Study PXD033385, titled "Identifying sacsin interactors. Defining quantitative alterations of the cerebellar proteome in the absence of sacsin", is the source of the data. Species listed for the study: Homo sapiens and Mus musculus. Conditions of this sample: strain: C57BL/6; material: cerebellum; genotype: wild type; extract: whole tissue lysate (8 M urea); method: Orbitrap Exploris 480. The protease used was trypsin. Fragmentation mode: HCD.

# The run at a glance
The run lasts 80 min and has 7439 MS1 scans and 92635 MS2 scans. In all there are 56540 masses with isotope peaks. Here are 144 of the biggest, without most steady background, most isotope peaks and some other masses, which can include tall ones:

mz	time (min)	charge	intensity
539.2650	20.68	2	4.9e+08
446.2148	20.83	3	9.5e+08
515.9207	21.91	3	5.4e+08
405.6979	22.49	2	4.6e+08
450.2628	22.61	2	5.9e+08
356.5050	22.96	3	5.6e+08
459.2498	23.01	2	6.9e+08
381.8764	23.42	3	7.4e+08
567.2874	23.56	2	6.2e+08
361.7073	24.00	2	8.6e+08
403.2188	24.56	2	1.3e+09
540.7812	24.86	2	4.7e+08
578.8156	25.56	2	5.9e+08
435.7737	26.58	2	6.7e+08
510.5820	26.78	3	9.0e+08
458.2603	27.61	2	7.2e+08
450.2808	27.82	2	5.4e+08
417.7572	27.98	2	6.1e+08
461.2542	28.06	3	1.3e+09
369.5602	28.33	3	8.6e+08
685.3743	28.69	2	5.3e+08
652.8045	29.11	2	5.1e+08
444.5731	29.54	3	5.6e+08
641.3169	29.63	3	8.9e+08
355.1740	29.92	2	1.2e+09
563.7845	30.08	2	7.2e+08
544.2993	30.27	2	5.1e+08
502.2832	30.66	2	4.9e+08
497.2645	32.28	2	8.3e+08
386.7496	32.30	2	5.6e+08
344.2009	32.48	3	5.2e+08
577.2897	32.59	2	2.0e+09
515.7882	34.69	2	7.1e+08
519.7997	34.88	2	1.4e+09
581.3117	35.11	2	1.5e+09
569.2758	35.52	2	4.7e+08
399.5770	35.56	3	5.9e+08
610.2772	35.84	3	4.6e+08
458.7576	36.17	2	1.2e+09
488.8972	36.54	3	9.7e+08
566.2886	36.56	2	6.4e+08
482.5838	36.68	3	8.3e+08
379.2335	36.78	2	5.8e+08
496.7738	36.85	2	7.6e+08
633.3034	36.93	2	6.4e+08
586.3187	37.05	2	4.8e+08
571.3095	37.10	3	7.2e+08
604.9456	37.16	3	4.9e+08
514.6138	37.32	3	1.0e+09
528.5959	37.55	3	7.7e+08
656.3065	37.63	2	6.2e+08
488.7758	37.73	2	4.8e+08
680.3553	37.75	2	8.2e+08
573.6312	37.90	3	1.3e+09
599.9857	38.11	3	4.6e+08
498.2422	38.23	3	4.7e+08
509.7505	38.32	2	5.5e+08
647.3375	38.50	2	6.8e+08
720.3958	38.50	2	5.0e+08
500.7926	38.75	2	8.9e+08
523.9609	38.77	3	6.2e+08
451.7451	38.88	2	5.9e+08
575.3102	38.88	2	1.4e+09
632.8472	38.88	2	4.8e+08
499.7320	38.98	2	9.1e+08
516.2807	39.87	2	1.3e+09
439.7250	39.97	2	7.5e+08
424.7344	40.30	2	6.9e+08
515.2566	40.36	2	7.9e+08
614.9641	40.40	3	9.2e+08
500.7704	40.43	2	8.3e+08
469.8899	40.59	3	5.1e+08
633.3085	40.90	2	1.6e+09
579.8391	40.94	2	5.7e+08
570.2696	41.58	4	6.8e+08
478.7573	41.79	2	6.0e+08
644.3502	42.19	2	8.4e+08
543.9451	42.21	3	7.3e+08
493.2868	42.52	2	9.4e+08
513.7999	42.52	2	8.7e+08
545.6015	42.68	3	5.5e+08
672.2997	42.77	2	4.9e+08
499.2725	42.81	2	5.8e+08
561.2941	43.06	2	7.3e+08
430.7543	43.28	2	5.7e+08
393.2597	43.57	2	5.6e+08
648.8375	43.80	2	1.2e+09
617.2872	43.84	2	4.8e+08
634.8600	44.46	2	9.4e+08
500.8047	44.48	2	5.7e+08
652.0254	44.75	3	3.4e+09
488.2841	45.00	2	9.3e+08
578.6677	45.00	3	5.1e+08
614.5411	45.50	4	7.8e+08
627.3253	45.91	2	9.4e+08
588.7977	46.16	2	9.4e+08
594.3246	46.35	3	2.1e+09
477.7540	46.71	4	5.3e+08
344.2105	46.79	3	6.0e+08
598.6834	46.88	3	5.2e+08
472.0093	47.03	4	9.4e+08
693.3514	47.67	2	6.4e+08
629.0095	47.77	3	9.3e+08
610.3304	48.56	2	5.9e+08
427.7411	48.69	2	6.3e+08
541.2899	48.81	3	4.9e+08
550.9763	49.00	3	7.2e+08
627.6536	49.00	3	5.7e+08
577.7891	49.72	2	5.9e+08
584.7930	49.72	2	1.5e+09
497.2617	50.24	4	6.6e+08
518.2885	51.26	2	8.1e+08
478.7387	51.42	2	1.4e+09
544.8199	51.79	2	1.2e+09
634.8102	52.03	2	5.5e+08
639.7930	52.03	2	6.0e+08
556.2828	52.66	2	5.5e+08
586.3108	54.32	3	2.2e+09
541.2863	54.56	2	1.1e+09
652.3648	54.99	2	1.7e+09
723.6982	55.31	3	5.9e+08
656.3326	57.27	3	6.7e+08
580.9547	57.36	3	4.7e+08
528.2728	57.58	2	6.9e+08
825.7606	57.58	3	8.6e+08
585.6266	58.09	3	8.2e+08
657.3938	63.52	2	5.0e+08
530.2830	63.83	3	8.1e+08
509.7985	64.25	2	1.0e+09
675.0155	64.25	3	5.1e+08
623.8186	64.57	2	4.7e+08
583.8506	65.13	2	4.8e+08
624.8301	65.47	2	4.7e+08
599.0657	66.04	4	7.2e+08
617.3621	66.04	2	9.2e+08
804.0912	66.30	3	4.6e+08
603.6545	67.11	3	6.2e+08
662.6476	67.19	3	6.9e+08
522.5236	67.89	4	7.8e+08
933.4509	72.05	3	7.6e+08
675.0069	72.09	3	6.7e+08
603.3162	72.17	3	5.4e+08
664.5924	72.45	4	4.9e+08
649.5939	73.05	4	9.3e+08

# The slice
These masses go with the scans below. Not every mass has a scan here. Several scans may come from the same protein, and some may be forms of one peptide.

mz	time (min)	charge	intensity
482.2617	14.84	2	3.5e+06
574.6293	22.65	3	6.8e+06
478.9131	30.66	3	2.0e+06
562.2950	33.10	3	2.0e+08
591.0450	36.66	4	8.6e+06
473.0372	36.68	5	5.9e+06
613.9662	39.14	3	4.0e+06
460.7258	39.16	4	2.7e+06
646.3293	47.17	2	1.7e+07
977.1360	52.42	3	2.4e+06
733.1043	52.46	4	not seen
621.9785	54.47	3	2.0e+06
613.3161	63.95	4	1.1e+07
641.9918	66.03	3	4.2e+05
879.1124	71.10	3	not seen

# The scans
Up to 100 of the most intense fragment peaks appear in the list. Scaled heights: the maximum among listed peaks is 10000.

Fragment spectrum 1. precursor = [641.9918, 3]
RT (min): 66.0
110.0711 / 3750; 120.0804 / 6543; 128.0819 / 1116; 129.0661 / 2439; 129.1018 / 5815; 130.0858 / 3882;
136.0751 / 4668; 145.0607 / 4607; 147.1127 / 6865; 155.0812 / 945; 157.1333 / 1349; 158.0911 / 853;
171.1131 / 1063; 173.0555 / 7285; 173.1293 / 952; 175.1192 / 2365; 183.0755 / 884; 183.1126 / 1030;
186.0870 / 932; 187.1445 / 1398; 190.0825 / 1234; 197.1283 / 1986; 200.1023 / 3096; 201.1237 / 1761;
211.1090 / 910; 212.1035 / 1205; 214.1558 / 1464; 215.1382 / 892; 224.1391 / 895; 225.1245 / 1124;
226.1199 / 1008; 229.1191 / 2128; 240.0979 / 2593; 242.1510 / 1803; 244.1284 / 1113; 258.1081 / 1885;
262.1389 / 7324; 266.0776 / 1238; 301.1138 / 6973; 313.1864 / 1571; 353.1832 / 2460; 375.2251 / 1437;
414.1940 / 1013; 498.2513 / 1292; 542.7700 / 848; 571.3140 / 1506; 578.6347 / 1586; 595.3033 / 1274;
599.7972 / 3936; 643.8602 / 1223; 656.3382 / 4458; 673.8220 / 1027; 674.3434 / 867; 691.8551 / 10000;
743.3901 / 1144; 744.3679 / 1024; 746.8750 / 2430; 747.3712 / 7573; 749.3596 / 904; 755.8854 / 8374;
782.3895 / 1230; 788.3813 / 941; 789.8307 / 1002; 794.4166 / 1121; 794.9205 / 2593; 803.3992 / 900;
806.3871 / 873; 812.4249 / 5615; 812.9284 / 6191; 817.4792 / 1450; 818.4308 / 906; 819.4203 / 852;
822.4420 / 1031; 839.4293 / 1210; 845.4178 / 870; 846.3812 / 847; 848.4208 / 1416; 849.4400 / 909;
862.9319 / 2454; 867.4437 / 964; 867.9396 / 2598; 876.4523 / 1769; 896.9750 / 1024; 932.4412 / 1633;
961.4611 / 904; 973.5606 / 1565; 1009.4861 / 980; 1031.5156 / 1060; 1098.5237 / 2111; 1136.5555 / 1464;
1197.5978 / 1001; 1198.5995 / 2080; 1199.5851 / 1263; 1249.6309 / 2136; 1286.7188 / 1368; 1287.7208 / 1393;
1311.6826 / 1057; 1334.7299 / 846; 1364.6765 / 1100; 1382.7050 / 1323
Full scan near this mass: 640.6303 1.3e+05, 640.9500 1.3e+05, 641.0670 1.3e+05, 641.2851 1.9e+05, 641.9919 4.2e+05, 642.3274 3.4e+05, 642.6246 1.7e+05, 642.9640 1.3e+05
Suggested sequence: [Carbamyl]-EQLQALNDRFAGYIDK - high, 90%
Protein: Neurofilament heavy polypeptide (Nefh, P19246)
Peak assignments:
ion	m/z
F immonium	120.0804
internal AG	129.0661
y1-H2O	129.1018
y1-NH3	130.0858
Y immonium	136.0751
a1	145.0607
y1	147.1127
b1	173.0555
internal QA	200.1023
internal ID-CO	201.1237
internal QL-CO	214.1558
internal ID	229.1191
internal QL	242.1510
y2-H2O	244.1284
y2	262.1389
b2	301.1138
internal LQA	313.1864
y3	375.2251
b3	414.1940
y9 2+	542.7700
y5	595.3033
y10 2+	599.7972
y11 2+	656.3382
y12 2+	691.8551
y13-H2O 2+	746.8750
y13-NH3 2+	747.3712
y13 2+	755.8854
y14 2+	812.4249
y14 2+ isotope	812.9284
y15-H2O 2+	867.4437
y15-NH3 2+	867.9396
y15 2+	876.4523
y10	1198.5995
y11	1311.6826
y12-H2O	1364.6765
y12	1382.7050

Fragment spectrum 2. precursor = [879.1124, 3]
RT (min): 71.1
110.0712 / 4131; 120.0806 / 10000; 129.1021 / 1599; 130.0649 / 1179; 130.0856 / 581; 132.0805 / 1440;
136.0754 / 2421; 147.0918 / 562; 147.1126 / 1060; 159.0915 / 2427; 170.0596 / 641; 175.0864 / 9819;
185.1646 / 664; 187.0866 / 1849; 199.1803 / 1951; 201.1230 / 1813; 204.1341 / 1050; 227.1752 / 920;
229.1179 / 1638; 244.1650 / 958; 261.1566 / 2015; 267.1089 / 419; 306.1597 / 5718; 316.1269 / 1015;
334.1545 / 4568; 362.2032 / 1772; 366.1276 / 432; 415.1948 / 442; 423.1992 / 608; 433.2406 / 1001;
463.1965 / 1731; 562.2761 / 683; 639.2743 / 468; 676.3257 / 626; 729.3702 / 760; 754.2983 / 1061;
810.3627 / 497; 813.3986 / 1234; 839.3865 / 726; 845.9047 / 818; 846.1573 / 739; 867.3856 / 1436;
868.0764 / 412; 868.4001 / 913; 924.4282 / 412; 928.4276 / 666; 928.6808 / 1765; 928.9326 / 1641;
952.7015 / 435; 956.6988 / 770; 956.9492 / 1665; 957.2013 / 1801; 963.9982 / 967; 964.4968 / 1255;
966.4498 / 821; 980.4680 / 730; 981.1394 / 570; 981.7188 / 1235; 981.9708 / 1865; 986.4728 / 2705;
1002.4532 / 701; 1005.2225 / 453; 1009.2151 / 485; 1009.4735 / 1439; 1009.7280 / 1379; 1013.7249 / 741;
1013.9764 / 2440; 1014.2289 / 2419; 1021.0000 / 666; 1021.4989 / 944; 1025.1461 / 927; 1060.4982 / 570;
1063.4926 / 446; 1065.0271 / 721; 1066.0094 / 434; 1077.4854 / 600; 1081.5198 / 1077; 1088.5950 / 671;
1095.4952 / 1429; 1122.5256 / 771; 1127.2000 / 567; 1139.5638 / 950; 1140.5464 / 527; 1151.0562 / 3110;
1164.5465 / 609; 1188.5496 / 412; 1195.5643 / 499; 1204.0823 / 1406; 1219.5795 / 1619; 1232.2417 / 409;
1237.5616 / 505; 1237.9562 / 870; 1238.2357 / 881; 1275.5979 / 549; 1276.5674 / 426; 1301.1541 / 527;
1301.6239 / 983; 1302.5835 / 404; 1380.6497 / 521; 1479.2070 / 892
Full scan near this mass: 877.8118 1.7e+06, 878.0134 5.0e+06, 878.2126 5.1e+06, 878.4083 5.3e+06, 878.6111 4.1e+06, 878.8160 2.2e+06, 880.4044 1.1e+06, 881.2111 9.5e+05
Suggested sequence: LLEGEEC[Carbamidomethyl]RIGFGPSPFSLTEGLPK as its M+2 isotope - low, 50%; else anything else - low, 50%
Protein: Neurofilament heavy polypeptide (Nefh, P19246), if the peptide is right
Peak assignments:
ion	m/z
F immonium	120.0806
y1-H2O	129.1021
y1-NH3	130.0856
y1	147.1126
a2	199.1803
b2	227.1752
y2	244.1650
y10	1088.5950
y21 2+	1139.5638
y22-NH3 2+	1195.5643
y22 2+	1204.0823

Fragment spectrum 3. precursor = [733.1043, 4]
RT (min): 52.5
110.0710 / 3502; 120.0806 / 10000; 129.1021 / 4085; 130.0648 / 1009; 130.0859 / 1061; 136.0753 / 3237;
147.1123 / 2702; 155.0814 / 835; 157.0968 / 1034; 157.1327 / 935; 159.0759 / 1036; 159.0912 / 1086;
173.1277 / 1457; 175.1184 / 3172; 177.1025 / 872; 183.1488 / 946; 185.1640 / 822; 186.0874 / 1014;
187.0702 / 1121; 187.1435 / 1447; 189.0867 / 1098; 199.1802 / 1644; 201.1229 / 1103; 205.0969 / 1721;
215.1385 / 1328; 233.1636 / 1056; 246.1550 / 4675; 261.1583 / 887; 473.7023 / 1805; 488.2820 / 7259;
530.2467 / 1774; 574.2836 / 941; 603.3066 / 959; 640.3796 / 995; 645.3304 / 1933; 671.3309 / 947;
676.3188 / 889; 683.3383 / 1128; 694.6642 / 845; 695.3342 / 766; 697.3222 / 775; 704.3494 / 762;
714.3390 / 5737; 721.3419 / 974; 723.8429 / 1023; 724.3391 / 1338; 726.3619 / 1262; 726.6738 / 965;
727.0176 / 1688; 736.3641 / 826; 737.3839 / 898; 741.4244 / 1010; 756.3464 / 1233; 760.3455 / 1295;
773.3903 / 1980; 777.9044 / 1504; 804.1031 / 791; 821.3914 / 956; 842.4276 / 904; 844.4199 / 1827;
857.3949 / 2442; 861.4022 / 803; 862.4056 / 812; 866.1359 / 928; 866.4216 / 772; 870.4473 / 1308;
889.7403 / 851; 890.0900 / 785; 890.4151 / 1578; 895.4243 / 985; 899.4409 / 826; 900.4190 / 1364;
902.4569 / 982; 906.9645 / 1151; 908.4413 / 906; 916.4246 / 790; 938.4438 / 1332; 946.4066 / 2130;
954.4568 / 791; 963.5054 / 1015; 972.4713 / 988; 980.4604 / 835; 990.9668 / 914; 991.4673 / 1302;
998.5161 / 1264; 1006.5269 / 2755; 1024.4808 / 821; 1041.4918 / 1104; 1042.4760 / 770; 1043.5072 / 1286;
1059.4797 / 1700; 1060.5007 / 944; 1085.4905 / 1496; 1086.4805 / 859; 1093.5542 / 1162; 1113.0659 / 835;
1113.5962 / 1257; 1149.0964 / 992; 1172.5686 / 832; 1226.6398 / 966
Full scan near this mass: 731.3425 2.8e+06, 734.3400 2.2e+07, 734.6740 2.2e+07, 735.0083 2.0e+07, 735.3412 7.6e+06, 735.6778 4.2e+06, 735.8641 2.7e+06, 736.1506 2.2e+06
Suggested sequence: HHQEEVGELLGQIQGCGAAQAQAQAEAR - high, 90%
Protein: Neurofilament heavy polypeptide (Nefh, P19246)
Peak assignments:
ion	m/z
H immonium	110.0710
y1	175.1184
y2	246.1550
b8 2+	473.7023
b9 2+	530.2467
y5	574.2836
y6	645.3304
y15-H2O 2+	721.3419
b6	760.3455
y7	773.3903
y8	844.4199
b26 3+	895.4243
b17 2+	908.4413
b8	946.4066
y9-H2O	954.4568
y9	972.4713
b9-H2O	1041.4918
b9-NH3	1042.4760
y10	1043.5072
b9	1059.4797
b10	1172.5686

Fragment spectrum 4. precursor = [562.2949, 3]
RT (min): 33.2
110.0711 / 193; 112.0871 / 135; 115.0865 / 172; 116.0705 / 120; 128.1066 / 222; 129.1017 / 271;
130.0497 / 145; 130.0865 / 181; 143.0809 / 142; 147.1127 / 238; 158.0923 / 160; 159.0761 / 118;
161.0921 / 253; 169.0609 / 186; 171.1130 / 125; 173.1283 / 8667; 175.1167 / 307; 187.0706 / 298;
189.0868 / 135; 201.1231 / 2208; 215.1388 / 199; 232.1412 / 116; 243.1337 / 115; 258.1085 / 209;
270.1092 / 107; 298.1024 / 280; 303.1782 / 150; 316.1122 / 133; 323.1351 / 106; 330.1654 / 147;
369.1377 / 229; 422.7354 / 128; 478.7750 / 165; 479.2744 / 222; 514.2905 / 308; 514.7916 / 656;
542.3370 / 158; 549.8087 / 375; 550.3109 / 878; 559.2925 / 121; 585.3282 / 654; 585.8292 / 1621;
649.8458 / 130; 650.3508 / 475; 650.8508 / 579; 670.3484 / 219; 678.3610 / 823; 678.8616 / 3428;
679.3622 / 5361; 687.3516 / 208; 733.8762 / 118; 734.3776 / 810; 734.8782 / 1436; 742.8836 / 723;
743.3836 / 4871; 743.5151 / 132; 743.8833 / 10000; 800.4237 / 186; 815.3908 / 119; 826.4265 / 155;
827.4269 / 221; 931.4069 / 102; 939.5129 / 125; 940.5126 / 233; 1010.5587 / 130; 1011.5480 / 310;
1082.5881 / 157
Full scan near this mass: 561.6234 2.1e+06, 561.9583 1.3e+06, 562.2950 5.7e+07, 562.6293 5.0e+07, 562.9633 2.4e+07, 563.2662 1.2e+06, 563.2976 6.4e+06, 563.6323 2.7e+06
Suggested sequence: SLEGEAAALRQQQAGR - very high, 99%
Protein: Neurofilament heavy polypeptide (Nefh, P19246)
Peak assignments:
ion	m/z
R-NH3 immonium	112.0871
y1-NH3	158.0923
a2	173.1283
y1	175.1167
b2	201.1231
y2	232.1412
internal GEA	258.1085
internal EGE-H2O	298.1024
y3	303.1782
internal EGE	316.1122
b3	330.1654
y8 2+	478.7750
y9 2+	514.2905
y10 2+	549.8087
y5	559.2925
y11 2+	585.3282
y12 2+	649.8458
y13 2+	678.3610
y6	687.3516
y14-H2O 2+	733.8762
y14-NH3 2+	734.3776
y14-NH3 2+ isotope	734.8782
y14 2+	742.8836
y7-NH3	826.4265
y8-NH3	939.5129
y9-NH3	1010.5587

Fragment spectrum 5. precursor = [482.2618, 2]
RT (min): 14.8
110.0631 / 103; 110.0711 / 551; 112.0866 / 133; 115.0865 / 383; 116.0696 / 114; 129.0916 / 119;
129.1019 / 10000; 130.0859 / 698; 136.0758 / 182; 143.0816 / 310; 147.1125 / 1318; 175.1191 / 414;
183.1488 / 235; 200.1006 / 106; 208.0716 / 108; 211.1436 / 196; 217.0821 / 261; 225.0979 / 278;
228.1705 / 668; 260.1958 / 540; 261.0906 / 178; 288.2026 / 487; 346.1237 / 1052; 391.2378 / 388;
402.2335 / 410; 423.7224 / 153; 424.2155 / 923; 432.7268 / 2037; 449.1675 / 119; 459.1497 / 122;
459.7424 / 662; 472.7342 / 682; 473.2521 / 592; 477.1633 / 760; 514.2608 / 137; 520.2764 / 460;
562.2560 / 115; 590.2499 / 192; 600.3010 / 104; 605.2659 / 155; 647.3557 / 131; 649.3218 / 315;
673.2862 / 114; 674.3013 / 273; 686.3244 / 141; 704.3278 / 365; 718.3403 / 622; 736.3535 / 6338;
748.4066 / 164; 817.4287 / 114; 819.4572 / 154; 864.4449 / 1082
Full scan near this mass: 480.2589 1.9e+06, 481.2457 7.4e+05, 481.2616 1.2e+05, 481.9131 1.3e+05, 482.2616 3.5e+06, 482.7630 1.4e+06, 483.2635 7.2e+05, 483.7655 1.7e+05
Suggested sequence: VKSEEMIK - very high, 99%
Protein: Neurofilament heavy polypeptide (Nefh, P19246)
Peak assignments:
ion	m/z
y1-H2O	129.1019
y1-NH3	130.0859
y1	147.1125
b2-NH3	211.1436
internal SE	217.0821
b2	228.1705
y2	260.1958
internal EM	261.0906
internal SEE	346.1237
y3	391.2378
y7-H2O 2+	423.7224
y7-NH3 2+	424.2155
y7 2+	432.7268
p-H2O 2+	473.2521
internal SEEM	477.1633
y4	520.2764
y5	649.3218
b6-H2O	686.3244
b6	704.3278
y6-H2O	718.3403
y6	736.3535
y7	864.4449

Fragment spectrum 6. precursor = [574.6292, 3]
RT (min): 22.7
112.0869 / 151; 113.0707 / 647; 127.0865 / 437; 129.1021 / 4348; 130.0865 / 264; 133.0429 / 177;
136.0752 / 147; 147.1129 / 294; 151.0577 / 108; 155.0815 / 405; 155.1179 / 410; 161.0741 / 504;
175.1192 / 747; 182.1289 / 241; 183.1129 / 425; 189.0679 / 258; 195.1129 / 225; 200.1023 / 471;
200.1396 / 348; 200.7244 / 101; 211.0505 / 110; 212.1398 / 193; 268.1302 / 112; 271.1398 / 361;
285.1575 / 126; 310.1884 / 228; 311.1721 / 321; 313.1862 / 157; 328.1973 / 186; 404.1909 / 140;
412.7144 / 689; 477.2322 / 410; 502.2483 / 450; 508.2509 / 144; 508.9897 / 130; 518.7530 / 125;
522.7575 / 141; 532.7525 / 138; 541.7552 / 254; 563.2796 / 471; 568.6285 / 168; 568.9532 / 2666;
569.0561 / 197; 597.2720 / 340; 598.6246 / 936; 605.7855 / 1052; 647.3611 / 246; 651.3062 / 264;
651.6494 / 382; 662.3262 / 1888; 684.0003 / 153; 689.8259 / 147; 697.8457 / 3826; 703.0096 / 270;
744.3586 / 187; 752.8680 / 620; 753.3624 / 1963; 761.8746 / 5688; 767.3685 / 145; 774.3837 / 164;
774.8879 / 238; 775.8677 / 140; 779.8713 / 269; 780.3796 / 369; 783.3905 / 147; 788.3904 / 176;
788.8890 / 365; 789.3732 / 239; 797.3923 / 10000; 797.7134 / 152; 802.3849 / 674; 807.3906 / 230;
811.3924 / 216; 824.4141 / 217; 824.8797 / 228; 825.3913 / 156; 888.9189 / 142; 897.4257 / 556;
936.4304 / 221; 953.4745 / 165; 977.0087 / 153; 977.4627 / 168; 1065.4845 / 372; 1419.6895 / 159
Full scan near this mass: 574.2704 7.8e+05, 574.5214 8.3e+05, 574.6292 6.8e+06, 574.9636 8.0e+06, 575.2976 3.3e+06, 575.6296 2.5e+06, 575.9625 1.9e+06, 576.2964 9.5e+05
Suggested sequence: KAQALQEEC[Carbamidomethyl]GYLRR - very high, 99%
Protein: Neurofilament heavy polypeptide (Nefh, P19246)
Peak assignments:
ion	m/z
R-NH3 immonium	112.0869
C(cam) immonium	133.0429
Y immonium	136.0752
y1	175.1192
b2-H2O	182.1289
b2-NH3	183.1129
internal AQ	200.1023
b2	200.1396
internal AQA	271.1398
b3-H2O	310.1884
b3-NH3	311.1721
internal QAL	313.1862
b3	328.1973
y6 2+	412.7144
y7 2+	477.2322
y12 3+	508.2509
y8-H2O 2+	532.7525
y8 2+	541.7552
p-H2O 3+	568.6285
p-NH3 3+	568.9532
y9-NH3 2+	597.2720
y9 2+	605.7855
y5-NH3	647.3611
y10 2+	662.3262
y11 2+	697.8457
y12-H2O 2+	752.8680
y12-NH3 2+	753.3624
y12 2+	761.8746
b13 2+	774.3837
b13 2+ isotope	774.8879
y13-H2O 2+	788.3904
y13 2+	797.3923
y6-NH3	807.3906
y6	824.4141
y7-NH3	936.4304
y8-NH3	1065.4845

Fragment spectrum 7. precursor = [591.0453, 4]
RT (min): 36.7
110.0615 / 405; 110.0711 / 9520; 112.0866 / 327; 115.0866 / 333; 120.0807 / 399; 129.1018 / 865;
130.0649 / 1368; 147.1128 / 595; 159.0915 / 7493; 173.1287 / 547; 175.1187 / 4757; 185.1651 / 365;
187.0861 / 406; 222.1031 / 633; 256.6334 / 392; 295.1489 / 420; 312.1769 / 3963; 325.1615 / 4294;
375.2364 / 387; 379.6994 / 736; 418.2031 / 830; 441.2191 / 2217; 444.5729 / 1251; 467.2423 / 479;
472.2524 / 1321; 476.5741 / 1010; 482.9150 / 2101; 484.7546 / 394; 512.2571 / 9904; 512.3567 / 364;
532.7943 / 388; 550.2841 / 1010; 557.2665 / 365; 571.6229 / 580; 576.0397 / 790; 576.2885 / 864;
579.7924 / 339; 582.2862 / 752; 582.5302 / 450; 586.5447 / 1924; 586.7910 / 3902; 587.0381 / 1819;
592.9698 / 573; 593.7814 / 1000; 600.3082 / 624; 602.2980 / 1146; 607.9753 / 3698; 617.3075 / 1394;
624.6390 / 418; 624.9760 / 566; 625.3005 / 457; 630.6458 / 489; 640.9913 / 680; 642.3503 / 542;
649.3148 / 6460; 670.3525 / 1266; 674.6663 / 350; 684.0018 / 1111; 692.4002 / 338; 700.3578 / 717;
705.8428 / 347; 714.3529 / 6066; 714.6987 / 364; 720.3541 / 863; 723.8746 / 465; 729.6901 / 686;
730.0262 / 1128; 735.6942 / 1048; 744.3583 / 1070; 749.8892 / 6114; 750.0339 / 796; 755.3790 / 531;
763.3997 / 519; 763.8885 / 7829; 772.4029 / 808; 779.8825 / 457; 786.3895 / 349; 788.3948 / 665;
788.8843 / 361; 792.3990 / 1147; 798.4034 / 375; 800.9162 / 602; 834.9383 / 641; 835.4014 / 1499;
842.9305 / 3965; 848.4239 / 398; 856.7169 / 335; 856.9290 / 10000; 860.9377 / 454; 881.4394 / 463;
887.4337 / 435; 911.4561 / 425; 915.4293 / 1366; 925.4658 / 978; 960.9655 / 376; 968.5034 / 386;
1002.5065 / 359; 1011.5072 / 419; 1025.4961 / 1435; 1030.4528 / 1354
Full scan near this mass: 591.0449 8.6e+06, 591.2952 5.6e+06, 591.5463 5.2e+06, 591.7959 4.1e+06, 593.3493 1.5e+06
Suggested sequence: LSRDQWEDRIQVWHAEHR - very high, 99%
Protein: Ezrin (Ezr, P26040)
Peak assignments:
ion	m/z
H immonium	110.0711
R-NH3 immonium	112.0866
W immonium	159.0915
a2	173.1287
y1	175.1187
y4 2+	256.6334
y2-NH3	295.1489
y2	312.1769
y5 2+	325.1615
y6 2+	418.2031
y3	441.2191
y10 3+	444.5729
b4	472.2524
b11 3+	476.5741
y11 3+	482.9150
y4	512.2571
b13 3+	571.6229
y9-NH3 2+	579.7924
p-H2O 4+	586.5447
p-NH3 4+	586.7910
p-NH3 4+ isotope	587.0381
b9 2+	593.7814
b5	600.3082
b14 3+	617.3075
y14 3+	630.6458
b15 3+	640.9913
y5	649.3148
b16 3+	684.0018
b11-NH3 2+	705.8428
b11 2+	714.3529
y11 2+	723.8746
b17 3+	729.6901
b17 3+ isotope	730.0262
y17 3+	750.0339
b12-NH3 2+	755.3790
b12 2+	763.8885
y12-NH3 2+	779.8825
b6	786.3895
y12 2+	788.3948
y6	835.4014
b13-NH3 2+	848.4239
b13 2+	856.9290
y13 2+	881.4394
a7	887.4337
b7	915.4293
b14 2+	925.4658
b15 2+	960.9655
b16 2+	1025.4961
b8	1030.4528

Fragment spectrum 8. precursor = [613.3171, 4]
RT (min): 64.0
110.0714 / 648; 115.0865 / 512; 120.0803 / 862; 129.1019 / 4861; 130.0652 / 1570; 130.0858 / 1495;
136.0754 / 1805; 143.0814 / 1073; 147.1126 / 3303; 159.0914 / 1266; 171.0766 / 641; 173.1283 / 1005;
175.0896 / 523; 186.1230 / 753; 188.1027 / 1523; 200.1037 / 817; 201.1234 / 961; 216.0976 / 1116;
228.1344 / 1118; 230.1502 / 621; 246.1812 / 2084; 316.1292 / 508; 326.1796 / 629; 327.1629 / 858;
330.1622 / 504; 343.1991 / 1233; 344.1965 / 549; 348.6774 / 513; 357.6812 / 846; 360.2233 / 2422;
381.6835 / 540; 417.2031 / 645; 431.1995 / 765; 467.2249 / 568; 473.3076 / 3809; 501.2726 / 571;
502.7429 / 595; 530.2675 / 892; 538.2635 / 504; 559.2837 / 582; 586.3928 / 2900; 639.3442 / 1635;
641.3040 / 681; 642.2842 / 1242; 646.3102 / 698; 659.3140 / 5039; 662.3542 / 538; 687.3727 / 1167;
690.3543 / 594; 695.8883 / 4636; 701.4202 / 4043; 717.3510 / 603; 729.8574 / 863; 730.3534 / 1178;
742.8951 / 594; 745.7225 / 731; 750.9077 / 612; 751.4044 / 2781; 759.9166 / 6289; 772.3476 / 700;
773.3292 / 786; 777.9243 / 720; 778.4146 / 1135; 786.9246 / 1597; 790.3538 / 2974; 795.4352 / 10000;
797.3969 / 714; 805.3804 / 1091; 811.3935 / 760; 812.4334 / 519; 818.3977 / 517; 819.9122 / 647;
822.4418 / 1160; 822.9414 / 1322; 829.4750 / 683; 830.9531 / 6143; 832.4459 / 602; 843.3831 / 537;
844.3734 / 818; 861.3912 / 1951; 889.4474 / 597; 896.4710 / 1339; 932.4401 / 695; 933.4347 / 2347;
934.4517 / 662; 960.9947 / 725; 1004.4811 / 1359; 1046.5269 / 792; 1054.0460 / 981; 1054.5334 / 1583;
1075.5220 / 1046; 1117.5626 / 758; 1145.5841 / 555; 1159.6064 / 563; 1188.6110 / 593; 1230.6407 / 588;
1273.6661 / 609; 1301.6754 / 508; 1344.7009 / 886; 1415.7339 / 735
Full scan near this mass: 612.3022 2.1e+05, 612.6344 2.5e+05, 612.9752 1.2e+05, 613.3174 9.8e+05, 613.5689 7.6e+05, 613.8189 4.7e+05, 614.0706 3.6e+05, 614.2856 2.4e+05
Suggested sequence: NTKWEMAAQLREYQDLLNVK - very high, 99%
Protein: Neurofilament heavy polypeptide (Nefh, P19246)
Peak assignments:
ion	m/z
internal AA-CO	115.0865
y1-H2O	129.1019
y1-NH3	130.0858
Y immonium	136.0754
internal AA	143.0814
y1	147.1126
W immonium	159.0914
a2	188.1027
internal AQ	200.1037
b2	216.0976
internal LN	228.1344
internal TK	230.1502
y2	246.1812
internal WE	316.1292
b3-H2O	326.1796
b3-NH3	327.1629
b5 2+	330.1622
y3-NH3	343.1991
b3	344.1965
y3	360.2233
b7 2+	431.1995
y4	473.3076
b4	530.2675
y5	586.3928
y10 2+	639.3442
b5-H2O	641.3040
b5-NH3	642.2842
b5	659.3140
y11-NH3 2+	687.3727
y11 2+	695.8883
y6	701.4202
b12 2+	729.8574
b12 2+ isotope	730.3534
y18 3+	745.7225
y12-H2O 2+	750.9077
y12-NH3 2+	751.4044
y12 2+	759.9166
b6-H2O	772.3476
b6-NH3	773.3292
y13-NH3 2+	786.9246
b6	790.3538
y13 2+	795.4352
b13 2+	811.3935
y14-NH3 2+	822.4418
y14-NH3 2+ isotope	822.9414
y7	829.4750
y14 2+	830.9531
b7-H2O	843.3831
b7	861.3912
y15 2+	896.4710
y16 2+	960.9947
y19-H2O 2+	1159.6064

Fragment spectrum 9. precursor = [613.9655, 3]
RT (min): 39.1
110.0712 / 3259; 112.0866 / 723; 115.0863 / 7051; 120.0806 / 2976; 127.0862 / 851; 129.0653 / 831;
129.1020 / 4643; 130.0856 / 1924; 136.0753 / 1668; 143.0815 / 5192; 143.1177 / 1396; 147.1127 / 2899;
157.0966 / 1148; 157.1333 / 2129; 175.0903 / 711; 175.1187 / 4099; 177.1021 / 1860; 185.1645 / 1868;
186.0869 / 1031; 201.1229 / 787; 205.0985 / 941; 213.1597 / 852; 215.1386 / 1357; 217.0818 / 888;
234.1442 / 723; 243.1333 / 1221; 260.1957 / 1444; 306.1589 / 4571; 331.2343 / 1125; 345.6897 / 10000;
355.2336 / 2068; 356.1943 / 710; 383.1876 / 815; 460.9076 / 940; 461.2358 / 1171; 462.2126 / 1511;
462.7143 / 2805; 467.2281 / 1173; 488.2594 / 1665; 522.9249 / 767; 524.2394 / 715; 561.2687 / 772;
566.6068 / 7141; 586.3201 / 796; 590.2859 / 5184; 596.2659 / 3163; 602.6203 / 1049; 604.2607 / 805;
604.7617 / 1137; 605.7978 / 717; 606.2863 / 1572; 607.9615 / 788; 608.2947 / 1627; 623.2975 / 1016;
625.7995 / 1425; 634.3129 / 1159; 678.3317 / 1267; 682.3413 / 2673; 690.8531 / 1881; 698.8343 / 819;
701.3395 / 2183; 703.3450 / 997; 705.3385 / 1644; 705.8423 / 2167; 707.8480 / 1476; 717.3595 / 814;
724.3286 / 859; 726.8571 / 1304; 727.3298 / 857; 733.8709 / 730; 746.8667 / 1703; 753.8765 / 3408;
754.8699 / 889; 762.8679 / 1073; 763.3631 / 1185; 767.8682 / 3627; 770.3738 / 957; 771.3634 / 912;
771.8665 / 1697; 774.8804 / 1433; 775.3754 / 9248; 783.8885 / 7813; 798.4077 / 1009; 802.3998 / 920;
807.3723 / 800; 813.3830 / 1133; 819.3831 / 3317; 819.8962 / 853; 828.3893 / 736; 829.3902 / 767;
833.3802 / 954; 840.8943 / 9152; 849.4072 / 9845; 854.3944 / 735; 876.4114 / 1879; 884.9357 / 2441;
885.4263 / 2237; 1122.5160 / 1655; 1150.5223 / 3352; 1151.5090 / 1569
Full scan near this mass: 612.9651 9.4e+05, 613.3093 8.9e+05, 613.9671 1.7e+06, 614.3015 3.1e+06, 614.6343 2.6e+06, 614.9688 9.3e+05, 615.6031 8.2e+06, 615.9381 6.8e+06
Suggested sequence: AAMGELYEREVREMR - very high, 99%
Protein: Neurofilament heavy polypeptide (Nefh, P19246)
Peak assignments:
ion	m/z
R-NH3 immonium	112.0866
a2	115.0863
Y immonium	136.0753
b2	143.0815
y1	175.1187
internal EL-CO	215.1386
internal EL	243.1333
y2	306.1589
y5 2+	345.6897
y7 2+	488.2594
y12 3+	522.9249
y13 3+	566.6068
y14 3+	590.2859
p-H2O 3+	607.9615
p-NH3 3+	608.2947
y9-NH3 2+	625.7995
y9 2+	634.3129
y10-NH3 2+	682.3413
y10 2+	690.8531
b12 2+	703.3450
y11-NH3 2+	746.8667
b13 2+	767.8682
y12-H2O 2+	774.8804
y12-NH3 2+	775.3754
y12 2+	783.8885
b14 2+	833.3802
y13-NH3 2+	840.8943
y13 2+	849.4072
y14-NH3 2+	876.4114
y14 2+	884.9357
a10	1122.5160
b10	1150.5223

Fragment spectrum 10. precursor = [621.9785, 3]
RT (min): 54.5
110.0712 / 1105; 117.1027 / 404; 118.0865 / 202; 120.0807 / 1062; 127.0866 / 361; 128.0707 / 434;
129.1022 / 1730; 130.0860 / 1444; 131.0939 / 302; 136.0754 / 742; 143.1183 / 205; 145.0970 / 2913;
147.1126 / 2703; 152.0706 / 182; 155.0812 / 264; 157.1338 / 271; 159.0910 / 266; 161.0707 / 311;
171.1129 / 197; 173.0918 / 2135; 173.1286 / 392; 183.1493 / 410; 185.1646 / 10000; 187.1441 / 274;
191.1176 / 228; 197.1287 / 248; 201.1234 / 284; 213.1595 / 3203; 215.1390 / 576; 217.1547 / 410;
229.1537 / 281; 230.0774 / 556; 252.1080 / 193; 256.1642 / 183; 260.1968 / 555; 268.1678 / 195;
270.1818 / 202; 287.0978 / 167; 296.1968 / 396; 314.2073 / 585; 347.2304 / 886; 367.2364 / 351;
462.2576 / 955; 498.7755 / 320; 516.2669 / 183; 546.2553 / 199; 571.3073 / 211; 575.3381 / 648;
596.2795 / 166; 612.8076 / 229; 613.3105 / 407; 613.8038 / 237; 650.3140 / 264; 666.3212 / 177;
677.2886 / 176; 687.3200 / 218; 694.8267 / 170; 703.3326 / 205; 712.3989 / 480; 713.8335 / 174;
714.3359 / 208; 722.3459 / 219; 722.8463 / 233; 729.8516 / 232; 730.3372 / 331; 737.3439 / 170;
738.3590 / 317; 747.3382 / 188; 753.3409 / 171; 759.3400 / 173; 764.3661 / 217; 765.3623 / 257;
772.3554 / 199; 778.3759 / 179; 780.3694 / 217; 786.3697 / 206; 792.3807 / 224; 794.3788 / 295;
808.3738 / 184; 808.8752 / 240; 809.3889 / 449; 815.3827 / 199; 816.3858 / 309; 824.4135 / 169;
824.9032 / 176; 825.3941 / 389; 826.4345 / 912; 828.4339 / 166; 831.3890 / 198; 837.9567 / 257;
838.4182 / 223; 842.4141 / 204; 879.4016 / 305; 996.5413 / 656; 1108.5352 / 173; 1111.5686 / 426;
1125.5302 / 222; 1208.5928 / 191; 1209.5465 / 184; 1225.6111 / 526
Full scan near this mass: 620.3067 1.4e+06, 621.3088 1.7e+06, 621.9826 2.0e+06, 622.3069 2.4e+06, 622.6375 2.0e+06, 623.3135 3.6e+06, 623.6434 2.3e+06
Suggested sequence: no reliable match

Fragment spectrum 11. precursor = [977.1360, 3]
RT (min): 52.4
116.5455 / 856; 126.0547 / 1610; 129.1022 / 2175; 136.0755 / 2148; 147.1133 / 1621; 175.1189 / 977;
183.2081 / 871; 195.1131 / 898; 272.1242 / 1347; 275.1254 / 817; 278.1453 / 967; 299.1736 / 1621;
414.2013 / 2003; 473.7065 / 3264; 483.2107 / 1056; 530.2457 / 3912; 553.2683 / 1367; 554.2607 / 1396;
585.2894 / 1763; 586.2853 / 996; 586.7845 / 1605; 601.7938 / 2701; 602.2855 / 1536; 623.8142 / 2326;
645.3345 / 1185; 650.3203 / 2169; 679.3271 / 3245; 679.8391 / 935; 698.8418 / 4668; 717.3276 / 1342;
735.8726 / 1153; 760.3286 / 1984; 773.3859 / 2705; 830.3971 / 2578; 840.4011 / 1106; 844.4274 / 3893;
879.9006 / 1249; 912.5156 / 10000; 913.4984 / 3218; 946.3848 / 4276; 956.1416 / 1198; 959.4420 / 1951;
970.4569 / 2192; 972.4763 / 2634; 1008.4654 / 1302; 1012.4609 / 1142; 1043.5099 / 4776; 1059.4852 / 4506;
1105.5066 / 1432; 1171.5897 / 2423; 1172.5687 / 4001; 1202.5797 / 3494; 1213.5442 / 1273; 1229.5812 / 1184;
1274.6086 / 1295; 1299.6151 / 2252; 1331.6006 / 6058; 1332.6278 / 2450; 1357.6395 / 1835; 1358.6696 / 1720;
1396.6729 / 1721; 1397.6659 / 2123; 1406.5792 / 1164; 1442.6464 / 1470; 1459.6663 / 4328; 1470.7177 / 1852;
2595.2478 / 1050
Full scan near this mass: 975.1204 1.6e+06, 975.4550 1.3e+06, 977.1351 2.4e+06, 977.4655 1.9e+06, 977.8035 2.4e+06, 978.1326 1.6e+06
The same neutral mass as scan 3, at another charge and at about the same time. The peaks in common include scan 3's b9 2+, b10, y1, y6, y7, y8, y9 and y10.
Suggested sequence: HHQEEVGELLGQIQGCGAAQAQAQAEAR - very high, 99%
Protein: Neurofilament heavy polypeptide (Nefh, P19246)
Peak assignments:
ion	m/z
y1	175.1189
internal AEA	272.1242
b2	275.1254
y8-NH3 2+	414.2013
b8 2+	473.7065
b9 2+	530.2457
y12 2+	586.2853
b10 2+	586.7845
y6	645.3345
b12 2+	679.3271
b13 2+	735.8726
b6	760.3286
y7	773.3859
y8	844.4274
b16 2+	879.9006
b8	946.3848
b19-H2O 2+	970.4569
y9	972.4763
y10	1043.5099
b9	1059.4852
y12	1171.5897
b10	1172.5687
b11	1229.5812
y13	1274.6086
y14	1331.6006
b12	1357.6395
y27 2+	1396.6729
y15-NH3	1442.6464
y15	1459.6663
b13	1470.7177

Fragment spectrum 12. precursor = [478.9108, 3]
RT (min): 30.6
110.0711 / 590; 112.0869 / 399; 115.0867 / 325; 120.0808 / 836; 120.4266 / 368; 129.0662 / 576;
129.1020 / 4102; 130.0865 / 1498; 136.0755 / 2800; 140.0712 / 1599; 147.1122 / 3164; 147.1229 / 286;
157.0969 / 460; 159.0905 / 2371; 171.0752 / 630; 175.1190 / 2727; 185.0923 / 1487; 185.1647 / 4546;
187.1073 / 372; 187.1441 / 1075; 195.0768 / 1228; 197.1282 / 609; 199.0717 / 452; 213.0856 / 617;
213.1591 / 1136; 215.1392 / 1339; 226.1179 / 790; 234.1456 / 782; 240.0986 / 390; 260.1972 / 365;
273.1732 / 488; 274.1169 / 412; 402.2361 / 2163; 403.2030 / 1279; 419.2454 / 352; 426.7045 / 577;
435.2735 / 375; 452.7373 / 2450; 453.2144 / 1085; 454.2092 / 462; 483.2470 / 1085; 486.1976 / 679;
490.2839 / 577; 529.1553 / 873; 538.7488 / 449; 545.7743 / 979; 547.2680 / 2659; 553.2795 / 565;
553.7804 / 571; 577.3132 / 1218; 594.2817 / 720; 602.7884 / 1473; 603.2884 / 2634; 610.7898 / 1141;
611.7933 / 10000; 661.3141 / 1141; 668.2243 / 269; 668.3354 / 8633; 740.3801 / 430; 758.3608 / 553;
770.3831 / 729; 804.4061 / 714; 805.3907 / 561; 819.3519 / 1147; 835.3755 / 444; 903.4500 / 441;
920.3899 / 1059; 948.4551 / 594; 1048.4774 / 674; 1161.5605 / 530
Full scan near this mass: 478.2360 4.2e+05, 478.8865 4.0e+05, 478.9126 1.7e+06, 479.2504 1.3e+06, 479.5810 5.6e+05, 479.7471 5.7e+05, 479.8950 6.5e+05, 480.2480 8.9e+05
Suggested sequence: unidentified

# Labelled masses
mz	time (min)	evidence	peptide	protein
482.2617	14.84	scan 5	VKSEEMIK	Nefh
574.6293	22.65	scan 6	KAQALQEEC[Carbamidomethyl]GYLRR	Nefh
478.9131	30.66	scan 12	no label	-
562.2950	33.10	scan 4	SLEGEAAALRQQQAGR	Nefh
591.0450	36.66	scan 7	LSRDQWEDRIQVWHAEHR	Ezr
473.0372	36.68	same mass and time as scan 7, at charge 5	LSRDQWEDRIQVWHAEHR	Ezr
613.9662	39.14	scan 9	AAMGELYEREVREMR	Nefh
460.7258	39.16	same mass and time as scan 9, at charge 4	AAMGELYEREVREMR	Nefh
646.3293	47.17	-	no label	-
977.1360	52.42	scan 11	HHQEEVGELLGQIQGCGAAQAQAQAEAR	Nefh
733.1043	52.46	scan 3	HHQEEVGELLGQIQGCGAAQAQAQAEAR	Nefh
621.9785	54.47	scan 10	no label	-
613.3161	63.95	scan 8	NTKWEMAAQLREYQDLLNVK	Nefh
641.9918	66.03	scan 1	[Carbamyl]-EQLQALNDRFAGYIDK	Nefh
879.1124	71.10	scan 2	LLEGEEC[Carbamidomethyl]RIGFGPSPFSLTEGLPK as its M+2 isotope (uncertain)	Nefh, if the peptide is right

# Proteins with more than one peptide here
- Scans 1, 3, 4, 5, 6, 8, 9 and 11: 7 peptides of Neurofilament heavy polypeptide (Nefh, P19246). These scans cover residues 97-112, 122-152, 217-258, 371-390 and 436-443 of its 1090 residues. Scan 2 may belong here too.